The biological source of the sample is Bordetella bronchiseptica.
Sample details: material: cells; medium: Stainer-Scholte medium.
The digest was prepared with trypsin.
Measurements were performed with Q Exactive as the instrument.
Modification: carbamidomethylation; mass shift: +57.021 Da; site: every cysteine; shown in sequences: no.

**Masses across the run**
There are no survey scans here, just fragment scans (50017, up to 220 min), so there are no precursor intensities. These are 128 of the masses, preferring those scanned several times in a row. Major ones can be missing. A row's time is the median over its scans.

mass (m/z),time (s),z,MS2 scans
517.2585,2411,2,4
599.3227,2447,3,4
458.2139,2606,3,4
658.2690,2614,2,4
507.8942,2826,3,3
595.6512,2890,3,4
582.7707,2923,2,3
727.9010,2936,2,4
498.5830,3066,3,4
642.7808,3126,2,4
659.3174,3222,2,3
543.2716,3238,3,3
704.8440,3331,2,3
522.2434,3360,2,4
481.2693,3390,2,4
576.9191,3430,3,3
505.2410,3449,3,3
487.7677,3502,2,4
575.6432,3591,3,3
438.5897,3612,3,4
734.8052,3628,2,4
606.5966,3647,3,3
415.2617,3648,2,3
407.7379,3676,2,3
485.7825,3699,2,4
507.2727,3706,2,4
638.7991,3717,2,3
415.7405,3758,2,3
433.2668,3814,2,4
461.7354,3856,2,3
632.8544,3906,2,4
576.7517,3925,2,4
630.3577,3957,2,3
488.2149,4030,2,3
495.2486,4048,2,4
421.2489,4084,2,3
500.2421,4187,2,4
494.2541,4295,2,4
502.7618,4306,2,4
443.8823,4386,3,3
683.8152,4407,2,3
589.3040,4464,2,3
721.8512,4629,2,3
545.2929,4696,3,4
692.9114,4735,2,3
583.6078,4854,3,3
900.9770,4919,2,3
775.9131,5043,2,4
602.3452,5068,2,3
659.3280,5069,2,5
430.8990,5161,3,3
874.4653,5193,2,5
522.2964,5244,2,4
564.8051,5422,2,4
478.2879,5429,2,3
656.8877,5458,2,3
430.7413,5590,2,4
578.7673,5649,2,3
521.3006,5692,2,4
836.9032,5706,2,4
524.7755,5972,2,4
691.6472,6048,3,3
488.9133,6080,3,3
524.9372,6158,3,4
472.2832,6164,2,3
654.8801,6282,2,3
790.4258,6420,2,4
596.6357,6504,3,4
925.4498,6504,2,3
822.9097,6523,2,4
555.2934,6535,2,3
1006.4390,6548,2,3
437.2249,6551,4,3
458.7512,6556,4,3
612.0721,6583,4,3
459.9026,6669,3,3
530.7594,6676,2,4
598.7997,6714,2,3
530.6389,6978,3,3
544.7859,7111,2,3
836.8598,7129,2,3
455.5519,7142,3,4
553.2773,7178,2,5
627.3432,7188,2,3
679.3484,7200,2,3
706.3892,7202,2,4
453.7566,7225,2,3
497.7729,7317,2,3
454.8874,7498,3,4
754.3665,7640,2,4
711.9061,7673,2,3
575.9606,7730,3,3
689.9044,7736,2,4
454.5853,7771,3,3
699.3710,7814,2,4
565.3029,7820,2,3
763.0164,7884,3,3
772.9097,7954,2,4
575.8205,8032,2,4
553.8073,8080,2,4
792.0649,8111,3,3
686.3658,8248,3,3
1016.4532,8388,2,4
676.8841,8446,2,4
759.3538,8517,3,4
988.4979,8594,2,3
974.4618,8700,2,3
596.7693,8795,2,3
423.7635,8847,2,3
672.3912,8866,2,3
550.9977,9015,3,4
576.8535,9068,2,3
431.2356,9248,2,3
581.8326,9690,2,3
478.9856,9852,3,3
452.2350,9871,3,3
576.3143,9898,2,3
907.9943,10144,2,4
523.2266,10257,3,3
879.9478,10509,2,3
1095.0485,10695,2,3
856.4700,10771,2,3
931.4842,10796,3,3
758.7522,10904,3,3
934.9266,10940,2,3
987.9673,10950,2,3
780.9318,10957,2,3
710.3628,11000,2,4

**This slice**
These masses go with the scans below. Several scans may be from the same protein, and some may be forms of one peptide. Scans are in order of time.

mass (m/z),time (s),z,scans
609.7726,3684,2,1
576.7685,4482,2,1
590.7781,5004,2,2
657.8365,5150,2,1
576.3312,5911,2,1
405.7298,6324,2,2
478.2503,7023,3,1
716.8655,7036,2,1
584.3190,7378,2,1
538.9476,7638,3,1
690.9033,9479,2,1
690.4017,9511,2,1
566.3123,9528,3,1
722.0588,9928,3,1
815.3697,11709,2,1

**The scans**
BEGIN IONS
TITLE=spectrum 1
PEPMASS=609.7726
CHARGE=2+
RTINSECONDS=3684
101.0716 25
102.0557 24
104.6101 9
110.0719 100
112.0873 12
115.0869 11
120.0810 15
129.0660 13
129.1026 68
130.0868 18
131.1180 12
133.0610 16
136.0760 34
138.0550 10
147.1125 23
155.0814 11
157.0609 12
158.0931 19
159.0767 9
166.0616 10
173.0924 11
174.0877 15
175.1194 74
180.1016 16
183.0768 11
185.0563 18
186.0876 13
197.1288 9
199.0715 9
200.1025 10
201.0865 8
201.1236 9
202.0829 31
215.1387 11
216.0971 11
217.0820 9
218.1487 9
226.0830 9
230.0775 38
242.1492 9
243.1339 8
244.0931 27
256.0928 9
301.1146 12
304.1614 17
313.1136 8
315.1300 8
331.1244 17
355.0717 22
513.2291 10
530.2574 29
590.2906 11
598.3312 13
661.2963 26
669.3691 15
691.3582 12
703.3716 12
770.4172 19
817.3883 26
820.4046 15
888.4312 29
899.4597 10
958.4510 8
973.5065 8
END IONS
Peak identities: 102.06 -> imm. E, 112.09 -> imm. R-NH3, 158.09 -> y_1-NH3, 174.09 -> a_2, 175.12 -> y_1, 185.06 -> b_2-NH3, 202.08 -> b_2, 304.16 -> y_2, 313.11 -> b_3-H2O, 331.12 -> b_3, 513.23 -> y_4-NH3, 530.26 -> y_4, 661.30 -> y_5, 817.39 -> y_7, 888.43 -> y_8
Proposed peptide: NSEAGVMPEER (99%)
Source protein: N-acetyltransferase YedL (L490_0894, A0ABR4RGV5)
Probable second peptide in the scan: DQAQAIGESAAR (2+, m/z 608.80): 244.09 -> b_2, 315.13 -> b_3, 590.29 -> y_6, 703.37 -> y_7, 973.51 -> y_10

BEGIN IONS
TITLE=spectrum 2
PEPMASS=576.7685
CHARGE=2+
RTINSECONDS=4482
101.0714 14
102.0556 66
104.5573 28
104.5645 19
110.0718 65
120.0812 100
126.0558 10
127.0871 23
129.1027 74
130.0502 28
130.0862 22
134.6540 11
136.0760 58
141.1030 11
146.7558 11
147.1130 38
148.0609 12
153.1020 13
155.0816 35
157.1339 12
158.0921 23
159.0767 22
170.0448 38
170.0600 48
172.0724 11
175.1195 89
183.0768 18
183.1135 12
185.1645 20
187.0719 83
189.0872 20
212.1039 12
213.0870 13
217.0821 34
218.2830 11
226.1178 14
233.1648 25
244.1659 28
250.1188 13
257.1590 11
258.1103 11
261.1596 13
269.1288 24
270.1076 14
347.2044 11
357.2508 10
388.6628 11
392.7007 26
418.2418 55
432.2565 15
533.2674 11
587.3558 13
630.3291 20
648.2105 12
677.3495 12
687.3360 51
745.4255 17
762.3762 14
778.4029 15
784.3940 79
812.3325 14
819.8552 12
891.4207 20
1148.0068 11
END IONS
Peak identities: 101.07 -> imm. Q, 102.06 -> imm. E, 155.08 -> a_2, 158.09 -> y_1-NH3, 175.12 -> y_1, 183.08 -> b_2, 212.10 -> a_3, 258.11 -> internal-AGE, 270.11 -> internal-GPD, 347.20 -> y_3, 392.70 -> y_8 2+, 418.24 -> y_4, 533.27 -> y_5, 630.33 -> y_6, 687.34 -> y_7, 784.39 -> y_8
Proposed peptide: (pyro)-QAGEPGPDAATR (99%)
Source protein: Ribosomal RNA small subunit methyltransferase H (rsmH, Q7WFR5)

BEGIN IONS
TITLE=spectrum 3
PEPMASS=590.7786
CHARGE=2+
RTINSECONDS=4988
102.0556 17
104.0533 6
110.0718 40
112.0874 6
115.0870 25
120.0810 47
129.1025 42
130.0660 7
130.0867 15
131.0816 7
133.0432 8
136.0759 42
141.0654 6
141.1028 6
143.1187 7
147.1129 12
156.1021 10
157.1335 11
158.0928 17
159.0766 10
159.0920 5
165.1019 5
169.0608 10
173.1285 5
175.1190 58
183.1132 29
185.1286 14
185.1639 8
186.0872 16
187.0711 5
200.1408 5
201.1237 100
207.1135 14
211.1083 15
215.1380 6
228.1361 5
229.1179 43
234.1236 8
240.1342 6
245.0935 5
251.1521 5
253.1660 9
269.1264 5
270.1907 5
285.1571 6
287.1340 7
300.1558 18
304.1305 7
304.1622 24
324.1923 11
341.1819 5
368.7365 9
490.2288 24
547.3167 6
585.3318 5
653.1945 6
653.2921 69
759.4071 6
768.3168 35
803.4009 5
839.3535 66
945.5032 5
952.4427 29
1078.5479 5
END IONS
Peak identities: 102.06 -> a_1, 112.09 -> imm. R-NH3, 136.08 -> imm. Y, 157.13 -> internal-IA-CO, 158.09 -> y_1-NH3, 159.08 -> internal-AD-CO, 175.12 -> y_1, 185.13 -> internal-IA, 187.07 -> internal-AD, 201.12 -> a_2, 211.11 -> b_2-H2O, 229.12 -> b_2, 287.13 -> y_2-NH3, 300.16 -> internal-IAD, 304.16 -> y_2, 324.19 -> b_3-H2O, 490.23 -> y_4, 653.29 -> y_5, 768.32 -> y_6, 839.35 -> y_7, 952.44 -> y_8
Proposed peptide: EVIADYGEER (99%)
Source protein: Ribosomal RNA small subunit methyltransferase H (rsmH, Q7WFR5)

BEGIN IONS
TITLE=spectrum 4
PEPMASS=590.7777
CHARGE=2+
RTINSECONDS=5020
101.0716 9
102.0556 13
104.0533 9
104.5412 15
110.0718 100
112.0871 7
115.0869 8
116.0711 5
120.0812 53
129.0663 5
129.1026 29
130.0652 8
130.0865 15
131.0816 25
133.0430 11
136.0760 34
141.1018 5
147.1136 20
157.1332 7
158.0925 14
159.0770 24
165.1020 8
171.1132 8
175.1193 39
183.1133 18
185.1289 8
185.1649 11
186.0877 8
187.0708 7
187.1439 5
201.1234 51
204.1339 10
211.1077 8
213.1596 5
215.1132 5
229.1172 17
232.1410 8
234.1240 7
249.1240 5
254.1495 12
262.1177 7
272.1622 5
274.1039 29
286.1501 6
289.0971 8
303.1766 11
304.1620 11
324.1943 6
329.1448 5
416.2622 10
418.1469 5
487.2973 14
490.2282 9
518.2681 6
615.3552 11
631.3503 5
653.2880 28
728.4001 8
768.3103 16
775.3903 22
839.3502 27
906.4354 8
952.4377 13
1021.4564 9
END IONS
The same precursor as scan 3. The peaks in common include that scan's b_2, y_1, y_2, y_4, y_5, y_6, y_7 and y_8.
Peak identities: 102.06 -> a_1, 112.09 -> imm. R-NH3, 136.08 -> imm. Y, 158.09 -> y_1-NH3, 175.12 -> y_1, 201.12 -> a_2, 211.11 -> b_2-H2O, 229.12 -> b_2, 286.15 -> y_2-H2O, 304.16 -> y_2, 324.19 -> b_3-H2O, 490.23 -> y_4, 653.29 -> y_5, 768.31 -> y_6, 839.35 -> y_7, 952.44 -> y_8
Proposed peptide: EVIADYGEER (99%)
Source protein: Ribosomal RNA small subunit methyltransferase H (rsmH, Q7WFR5)

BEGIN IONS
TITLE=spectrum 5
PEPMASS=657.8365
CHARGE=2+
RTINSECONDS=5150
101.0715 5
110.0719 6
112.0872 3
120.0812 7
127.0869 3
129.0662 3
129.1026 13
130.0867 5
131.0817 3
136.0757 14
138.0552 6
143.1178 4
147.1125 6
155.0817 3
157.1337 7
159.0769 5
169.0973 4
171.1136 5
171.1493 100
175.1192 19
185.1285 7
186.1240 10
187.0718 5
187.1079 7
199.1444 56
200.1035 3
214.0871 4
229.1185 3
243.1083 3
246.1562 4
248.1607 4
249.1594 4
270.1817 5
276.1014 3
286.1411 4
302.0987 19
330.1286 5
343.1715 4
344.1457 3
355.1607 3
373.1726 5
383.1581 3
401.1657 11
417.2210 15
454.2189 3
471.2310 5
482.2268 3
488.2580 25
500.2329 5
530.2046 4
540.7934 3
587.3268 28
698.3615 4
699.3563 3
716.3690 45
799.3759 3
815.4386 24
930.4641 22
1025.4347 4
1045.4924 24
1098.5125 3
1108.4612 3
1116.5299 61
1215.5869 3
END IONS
Peak identities: 101.07 -> internal-AG-CO, 112.09 -> imm. R-NH3, 129.07 -> internal-AG, 143.12 -> internal-VA-CO, 159.08 -> internal-AD-CO, 171.11 -> internal-VA, 171.15 -> a_2, 175.12 -> y_1, 187.07 -> internal-AD, 199.14 -> b_2, 229.12 -> internal-VE, 243.11 -> internal-AGN, 246.16 -> y_2, 270.18 -> b_3, 286.14 -> internal-VAD, 302.10 -> internal-ADD, 330.13 -> internal-DDV, 343.17 -> y_3-NH3, 344.15 -> internal-DVE, 401.17 -> internal-VADD, 417.22 -> y_4, 471.23 -> y_5-NH3, 482.23 -> b_5-H2O, 488.26 -> y_5, 500.23 -> b_5, 587.33 -> y_6, 698.36 -> y_7-H2O, 716.37 -> y_7, 815.44 -> y_8, 930.46 -> y_9, 1045.49 -> y_10, 1098.51 -> y_11-H2O, 1116.53 -> y_11, 1215.59 -> y_12
Proposed peptide: VVADDVEVAGNAR (99%)
Source protein: Ribosomal RNA small subunit methyltransferase H (rsmH, Q7WFR5)

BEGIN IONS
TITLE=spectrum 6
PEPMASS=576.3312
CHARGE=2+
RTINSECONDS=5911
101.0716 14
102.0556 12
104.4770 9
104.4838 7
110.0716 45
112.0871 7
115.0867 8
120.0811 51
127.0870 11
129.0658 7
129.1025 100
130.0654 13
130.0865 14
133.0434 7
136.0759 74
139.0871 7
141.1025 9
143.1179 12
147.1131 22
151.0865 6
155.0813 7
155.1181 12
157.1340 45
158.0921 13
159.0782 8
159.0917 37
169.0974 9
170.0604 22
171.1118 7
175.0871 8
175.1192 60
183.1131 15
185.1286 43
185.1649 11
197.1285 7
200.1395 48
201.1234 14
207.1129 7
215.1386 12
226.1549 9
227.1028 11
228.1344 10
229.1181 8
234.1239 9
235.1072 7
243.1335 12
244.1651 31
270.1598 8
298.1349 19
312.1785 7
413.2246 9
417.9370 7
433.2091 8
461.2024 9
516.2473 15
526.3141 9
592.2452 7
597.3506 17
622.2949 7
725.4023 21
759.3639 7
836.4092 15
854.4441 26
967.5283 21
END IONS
Peak identities: 101.07 -> imm. Q, 102.06 -> imm. E, 110.07 -> imm. H, 112.09 -> imm. R-NH3, 157.13 -> a_2, 158.09 -> y_1-NH3, 175.12 -> y_1, 185.13 -> b_2, 312.18 -> y_2, 413.22 -> y_3, 526.31 -> y_4, 597.35 -> y_5, 725.40 -> y_6, 854.44 -> y_7, 967.53 -> y_8
Proposed peptide: ALLEQALTHR (99%)
Source protein: Ribonuclease 3 (rnc, Q7WD32)

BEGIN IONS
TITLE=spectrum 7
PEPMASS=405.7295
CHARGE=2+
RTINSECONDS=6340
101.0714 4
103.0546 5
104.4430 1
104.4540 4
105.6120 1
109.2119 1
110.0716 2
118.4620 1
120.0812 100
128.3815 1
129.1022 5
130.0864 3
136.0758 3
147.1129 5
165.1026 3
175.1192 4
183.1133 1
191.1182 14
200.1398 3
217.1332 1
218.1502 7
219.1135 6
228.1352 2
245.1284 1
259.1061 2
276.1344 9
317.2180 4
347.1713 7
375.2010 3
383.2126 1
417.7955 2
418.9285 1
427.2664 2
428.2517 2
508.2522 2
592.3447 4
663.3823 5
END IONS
Peak identities: 101.07 -> imm. Q, 120.08 -> imm. F, 129.10 -> y_1-H2O, 130.09 -> y_1-NH3, 147.11 -> y_1, 191.12 -> a_2, 200.14 -> y_2-H2O, 218.15 -> y_2, 219.11 -> b_2, 228.14 -> internal-QV, 276.13 -> internal-FQ, 317.22 -> y_3, 347.17 -> internal-AFQ, 375.20 -> internal-FQV, 427.27 -> y_4-H2O, 428.25 -> y_4-NH3, 592.34 -> y_5, 663.38 -> y_6
Proposed peptide: FAFQVAK (99%)
Source protein: Ribosomal RNA small subunit methyltransferase H (rsmH, Q7WFR5)

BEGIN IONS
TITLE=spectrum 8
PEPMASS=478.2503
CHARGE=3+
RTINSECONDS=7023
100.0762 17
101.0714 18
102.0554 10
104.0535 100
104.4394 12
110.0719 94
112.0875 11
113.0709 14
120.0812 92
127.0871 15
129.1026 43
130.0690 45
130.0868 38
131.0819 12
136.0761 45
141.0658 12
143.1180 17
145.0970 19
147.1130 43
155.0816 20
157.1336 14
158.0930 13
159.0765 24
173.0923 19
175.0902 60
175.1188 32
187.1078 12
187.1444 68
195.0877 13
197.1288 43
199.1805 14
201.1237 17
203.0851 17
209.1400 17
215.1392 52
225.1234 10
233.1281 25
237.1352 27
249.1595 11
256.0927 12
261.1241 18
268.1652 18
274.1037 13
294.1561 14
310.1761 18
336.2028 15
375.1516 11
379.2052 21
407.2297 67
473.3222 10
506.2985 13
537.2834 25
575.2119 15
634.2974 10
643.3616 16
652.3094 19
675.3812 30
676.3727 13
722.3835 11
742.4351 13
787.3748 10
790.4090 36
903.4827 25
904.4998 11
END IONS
Peak identities: 104.05 -> imm. M, 110.07 -> imm. H, 129.10 -> y_1-H2O, 130.09 -> y_1-NH3, 136.08 -> imm. Y, 147.11 -> y_1, 175.09 -> a_2, 203.09 -> b_2, 256.09 -> internal-GTD-H2O, 274.10 -> internal-GTD, 310.18 -> y_2, 336.20 -> internal-VHV, 375.15 -> internal-TGTD, 407.23 -> y_3, 506.30 -> y_4, 643.36 -> y_5
Proposed peptide: MATGTDIVHVPYK isolated at M+1 (90%)
Source protein: Tripartite tricarboxylate transporter family receptor (L490_3873, A0ABR4RAC9)

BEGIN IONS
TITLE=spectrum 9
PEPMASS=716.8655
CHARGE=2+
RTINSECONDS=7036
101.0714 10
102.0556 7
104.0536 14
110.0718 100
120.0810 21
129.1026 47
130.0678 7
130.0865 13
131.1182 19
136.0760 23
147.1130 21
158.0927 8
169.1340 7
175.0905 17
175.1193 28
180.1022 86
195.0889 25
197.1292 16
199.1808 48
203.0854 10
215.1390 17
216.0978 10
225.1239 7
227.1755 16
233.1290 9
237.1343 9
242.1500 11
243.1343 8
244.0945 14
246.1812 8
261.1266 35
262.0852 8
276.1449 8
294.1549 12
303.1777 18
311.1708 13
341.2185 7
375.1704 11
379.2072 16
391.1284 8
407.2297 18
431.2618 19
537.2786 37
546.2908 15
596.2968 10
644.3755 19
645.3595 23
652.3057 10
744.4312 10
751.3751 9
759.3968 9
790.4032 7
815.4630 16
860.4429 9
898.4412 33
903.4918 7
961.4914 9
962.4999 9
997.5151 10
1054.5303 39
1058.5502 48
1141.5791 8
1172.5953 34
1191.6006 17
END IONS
Peak identities: 101.07 -> imm. Q, 110.07 -> imm. H, 120.08 -> imm. F, 158.09 -> y_1-NH3, 175.12 -> y_1, 225.12 -> b_2-NH3, 242.15 -> b_2, 294.15 -> internal-HGV, 379.21 -> b_3, 537.28 -> y_5, 596.30 -> y_11 2+, 652.31 -> y_6, 751.38 -> y_7, 898.44 -> y_8, 997.52 -> y_9, 1054.53 -> b_10, 1191.60 -> y_11
Proposed peptide: LQHGVFVDGTFGR (90%)
Source protein: Ribosomal RNA small subunit methyltransferase H (rsmH, Q7WFR5)
Probable second peptide in the scan: IM(ox)NPTTDVLEQR (2+, m/z 716.86): 261.13 -> b_2, 303.18 -> y_2, 375.17 -> b_3, 644.38 -> y_5, 759.40 -> y_6, 860.44 -> y_7, 961.49 -> y_8, 1058.55 -> y_9, 1172.60 -> y_10

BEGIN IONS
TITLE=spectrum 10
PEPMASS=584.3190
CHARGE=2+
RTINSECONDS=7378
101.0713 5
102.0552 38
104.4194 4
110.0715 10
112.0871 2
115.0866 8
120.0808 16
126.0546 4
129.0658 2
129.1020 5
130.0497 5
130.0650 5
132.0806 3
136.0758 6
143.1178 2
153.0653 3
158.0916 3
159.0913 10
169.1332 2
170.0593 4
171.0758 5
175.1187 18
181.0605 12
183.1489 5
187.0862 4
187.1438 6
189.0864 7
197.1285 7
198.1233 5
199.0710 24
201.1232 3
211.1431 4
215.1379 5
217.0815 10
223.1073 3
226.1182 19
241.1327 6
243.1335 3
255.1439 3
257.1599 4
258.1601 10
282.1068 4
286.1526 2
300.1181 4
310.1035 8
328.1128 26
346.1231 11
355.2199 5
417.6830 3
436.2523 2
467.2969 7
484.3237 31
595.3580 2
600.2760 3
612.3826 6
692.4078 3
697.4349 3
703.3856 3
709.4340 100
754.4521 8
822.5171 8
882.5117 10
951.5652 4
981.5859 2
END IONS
Peak identities: 101.07 -> imm. Q, 102.06 -> a_1, 112.09 -> imm. R-NH3, 158.09 -> y_1-NH3, 175.12 -> y_1, 183.15 -> internal-LP-CO, 189.09 -> a_2, 198.12 -> internal-PQ-CO, 199.07 -> b_2-H2O, 211.14 -> internal-LP, 215.14 -> internal-EL-CO, 217.08 -> b_2, 226.12 -> internal-PQ, 243.13 -> internal-EL, 257.16 -> y_2-NH3, 328.11 -> b_3-H2O, 346.12 -> b_3, 355.22 -> y_6 2+, 436.25 -> internal-LPQP, 467.30 -> y_4-NH3, 484.32 -> y_4, 595.36 -> y_5-NH3, 612.38 -> y_5, 692.41 -> y_6-NH3, 709.43 -> y_6, 822.52 -> y_7, 951.57 -> y_8
Proposed peptide: ESELPQPLVR (99%)
Source protein: Ribosomal RNA small subunit methyltransferase H (rsmH, Q7WFR5)

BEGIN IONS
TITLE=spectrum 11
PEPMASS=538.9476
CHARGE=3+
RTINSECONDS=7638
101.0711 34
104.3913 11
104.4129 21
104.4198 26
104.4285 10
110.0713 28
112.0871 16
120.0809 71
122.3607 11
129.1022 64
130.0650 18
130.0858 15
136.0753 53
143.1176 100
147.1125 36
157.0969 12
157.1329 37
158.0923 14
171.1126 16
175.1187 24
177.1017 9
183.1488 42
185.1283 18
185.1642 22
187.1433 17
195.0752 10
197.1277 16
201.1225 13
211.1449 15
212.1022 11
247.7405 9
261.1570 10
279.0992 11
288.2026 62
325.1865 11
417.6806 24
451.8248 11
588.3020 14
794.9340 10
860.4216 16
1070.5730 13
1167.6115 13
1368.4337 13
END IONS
Peak identities: -
Proposed peptide: none found

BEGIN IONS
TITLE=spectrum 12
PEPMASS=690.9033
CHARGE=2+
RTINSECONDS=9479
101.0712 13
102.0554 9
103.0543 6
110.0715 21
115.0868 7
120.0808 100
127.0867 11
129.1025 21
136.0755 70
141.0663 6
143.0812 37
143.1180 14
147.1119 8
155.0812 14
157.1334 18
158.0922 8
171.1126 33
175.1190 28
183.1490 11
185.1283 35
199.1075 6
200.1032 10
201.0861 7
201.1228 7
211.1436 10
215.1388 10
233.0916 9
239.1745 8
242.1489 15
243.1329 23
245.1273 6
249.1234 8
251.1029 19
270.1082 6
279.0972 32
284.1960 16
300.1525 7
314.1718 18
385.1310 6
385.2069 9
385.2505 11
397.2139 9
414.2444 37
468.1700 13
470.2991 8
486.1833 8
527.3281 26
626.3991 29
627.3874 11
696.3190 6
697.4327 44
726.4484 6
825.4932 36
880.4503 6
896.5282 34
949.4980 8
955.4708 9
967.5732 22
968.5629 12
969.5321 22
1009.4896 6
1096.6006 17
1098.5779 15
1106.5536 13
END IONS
Peak identities: 101.07 -> imm. Q, 102.06 -> imm. E, 143.12 -> a_2, 158.09 -> y_1-NH3, 171.11 -> b_2, 175.12 -> y_1, 284.20 -> b_3, 314.17 -> internal-ALE, 385.21 -> internal-ALEA, 397.21 -> y_4-NH3, 414.24 -> y_4, 527.33 -> y_5, 626.40 -> y_6, 697.43 -> y_7, 825.49 -> y_8, 896.53 -> y_9, 967.57 -> y_10, 1096.60 -> y_11
Proposed peptide: VALEAAQAVLPAAR isolated at M+1 (99%)
Source protein: Ribonuclease 3 (rnc, Q7WD32)

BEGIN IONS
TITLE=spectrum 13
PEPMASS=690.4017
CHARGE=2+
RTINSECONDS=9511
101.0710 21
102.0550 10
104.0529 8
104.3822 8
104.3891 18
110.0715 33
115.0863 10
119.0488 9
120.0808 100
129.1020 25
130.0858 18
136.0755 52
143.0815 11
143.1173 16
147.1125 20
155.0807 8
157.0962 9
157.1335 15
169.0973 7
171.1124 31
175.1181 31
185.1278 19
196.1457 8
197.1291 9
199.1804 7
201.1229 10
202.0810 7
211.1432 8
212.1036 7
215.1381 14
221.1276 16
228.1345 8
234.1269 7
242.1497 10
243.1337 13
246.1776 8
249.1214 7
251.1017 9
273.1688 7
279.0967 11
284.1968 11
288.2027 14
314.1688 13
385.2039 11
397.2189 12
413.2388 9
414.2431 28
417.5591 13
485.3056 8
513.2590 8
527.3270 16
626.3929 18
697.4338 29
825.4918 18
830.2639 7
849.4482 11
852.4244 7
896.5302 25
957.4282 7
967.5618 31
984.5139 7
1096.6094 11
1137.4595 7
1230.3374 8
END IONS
Peak identities: 101.07 -> imm. Q, 102.06 -> imm. E, 143.12 -> a_2, 171.11 -> b_2, 175.12 -> y_1, 284.20 -> b_3, 314.17 -> internal-ALE, 385.20 -> internal-ALEA, 397.22 -> y_4-NH3, 413.24 -> b_4, 414.24 -> y_4, 527.33 -> y_5, 626.39 -> y_6, 697.43 -> y_7, 825.49 -> y_8, 896.53 -> y_9, 967.56 -> y_10, 1096.61 -> y_11
Proposed peptide: VALEAAQAVLPAAR (99%)
Source protein: Ribonuclease 3 (rnc, Q7WD32)

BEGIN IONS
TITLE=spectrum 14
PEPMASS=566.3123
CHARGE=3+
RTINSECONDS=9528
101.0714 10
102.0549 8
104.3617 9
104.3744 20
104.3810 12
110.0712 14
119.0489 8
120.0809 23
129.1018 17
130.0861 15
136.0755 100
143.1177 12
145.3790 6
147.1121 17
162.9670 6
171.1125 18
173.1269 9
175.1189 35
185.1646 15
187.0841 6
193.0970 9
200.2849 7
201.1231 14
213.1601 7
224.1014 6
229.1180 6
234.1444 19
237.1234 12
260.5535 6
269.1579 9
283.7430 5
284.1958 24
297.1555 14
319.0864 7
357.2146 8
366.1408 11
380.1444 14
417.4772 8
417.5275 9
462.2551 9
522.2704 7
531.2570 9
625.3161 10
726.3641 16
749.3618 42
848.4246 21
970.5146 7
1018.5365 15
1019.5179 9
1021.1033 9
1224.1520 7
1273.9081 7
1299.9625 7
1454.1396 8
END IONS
Peak identities: -
Proposed peptide: not identified

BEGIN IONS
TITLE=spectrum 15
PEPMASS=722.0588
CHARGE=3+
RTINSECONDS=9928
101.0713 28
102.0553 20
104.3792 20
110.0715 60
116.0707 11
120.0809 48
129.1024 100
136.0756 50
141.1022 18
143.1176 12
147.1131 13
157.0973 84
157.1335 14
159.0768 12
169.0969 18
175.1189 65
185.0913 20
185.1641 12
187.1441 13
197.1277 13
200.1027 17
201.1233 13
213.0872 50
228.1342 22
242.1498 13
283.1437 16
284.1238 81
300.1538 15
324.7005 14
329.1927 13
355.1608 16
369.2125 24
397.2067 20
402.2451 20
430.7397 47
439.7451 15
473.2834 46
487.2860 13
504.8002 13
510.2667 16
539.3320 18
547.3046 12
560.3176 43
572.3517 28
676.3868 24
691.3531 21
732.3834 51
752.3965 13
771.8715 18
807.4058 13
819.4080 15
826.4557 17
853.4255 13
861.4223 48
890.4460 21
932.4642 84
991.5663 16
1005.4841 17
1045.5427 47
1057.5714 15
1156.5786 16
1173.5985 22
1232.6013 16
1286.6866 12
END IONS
Peak identities: 101.07 -> imm. Q, 102.06 -> imm. E, 110.07 -> imm. H, 175.12 -> y_1, 200.10 -> internal-AGA, 242.15 -> internal-LQ, 329.19 -> b_3, 402.25 -> y_4, 430.74 -> b_8-H2O 2+, 439.75 -> b_8 2+, 473.28 -> y_5, 487.29 -> b_9-H2O 2+, 539.33 -> b_5, 560.32 -> b_10 2+, 572.35 -> y_6, 676.39 -> b_6, 732.38 -> y_7, 861.42 -> y_8, 932.46 -> y_9, 991.57 -> b_9, 1045.54 -> y_10, 1156.58 -> y_11-NH3, 1173.60 -> y_11, 1286.69 -> y_12
Proposed peptide: ATRPLHTTLQLAECVAGAVR (99%)
Source protein: Ribosomal RNA small subunit methyltransferase H (rsmH, Q7WFR5)
Probable second peptide in the scan: GVAPDAIFYGGLDAQSGPM(ox)KR (3+, m/z 722.69): 157.10 -> b_2, 228.13 -> b_3, 547.30 -> y_4, 691.35 -> y_6, 819.41 -> y_7, 890.45 -> y_8, 1232.60 -> y_12

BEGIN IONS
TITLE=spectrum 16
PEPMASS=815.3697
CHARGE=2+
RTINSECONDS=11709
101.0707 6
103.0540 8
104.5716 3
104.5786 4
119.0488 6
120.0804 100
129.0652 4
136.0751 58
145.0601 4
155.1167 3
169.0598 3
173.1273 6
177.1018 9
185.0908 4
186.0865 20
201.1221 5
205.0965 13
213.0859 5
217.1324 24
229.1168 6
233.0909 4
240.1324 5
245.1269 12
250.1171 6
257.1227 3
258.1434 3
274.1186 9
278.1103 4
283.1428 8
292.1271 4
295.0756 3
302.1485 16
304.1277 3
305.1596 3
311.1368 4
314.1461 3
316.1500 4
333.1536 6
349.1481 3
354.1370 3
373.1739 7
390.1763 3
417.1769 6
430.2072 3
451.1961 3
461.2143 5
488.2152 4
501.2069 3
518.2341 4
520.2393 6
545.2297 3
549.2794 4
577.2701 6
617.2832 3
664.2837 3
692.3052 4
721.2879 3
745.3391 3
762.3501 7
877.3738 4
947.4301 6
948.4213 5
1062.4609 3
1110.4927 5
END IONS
Peak identities: -
Proposed peptide: no confident match

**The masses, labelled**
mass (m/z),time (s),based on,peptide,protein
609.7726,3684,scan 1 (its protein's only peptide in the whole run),NSEAGVMPEER,N-acetyltransferase YedL (A0ABR4RGV5) (rests on one peptide)
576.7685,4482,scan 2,(pyro)-QAGEPGPDAATR,rsmH
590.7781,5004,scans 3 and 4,EVIADYGEER,rsmH
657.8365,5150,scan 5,VVADDVEVAGNAR,rsmH
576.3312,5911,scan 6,ALLEQALTHR,rnc
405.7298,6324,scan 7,FAFQVAK,rsmH
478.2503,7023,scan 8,MATGTDIVHVPYK isolated at M+1,Tripartite tricarboxylate transporter family receptor (A0ABR4RAC9)
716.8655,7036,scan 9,LQHGVFVDGTFGR,rsmH
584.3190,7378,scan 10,ESELPQPLVR,rsmH
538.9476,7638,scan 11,unknown,-
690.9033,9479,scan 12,VALEAAQAVLPAAR isolated at M+1,rnc
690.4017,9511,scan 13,VALEAAQAVLPAAR,rnc
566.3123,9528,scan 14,unknown,-
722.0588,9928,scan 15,ATRPLHTTLQLAECVAGAVR,rsmH
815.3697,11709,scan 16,unknown,-

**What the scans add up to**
- Scans 2, 3, 4, 5, 7, 9, 10 and 15: 7 peptides of Ribosomal RNA small subunit methyltransferase H (rsmH, Q7WFR5). These scans cover residues 30-54, 171-187, 194-213, 291-300 and 305-317 of its 364 residues.
- Scans 6, 12 and 13: 2 peptides of Ribonuclease 3 (rnc, Q7WD32). These scans cover residues 21-30 and 218-231 of its 256 residues.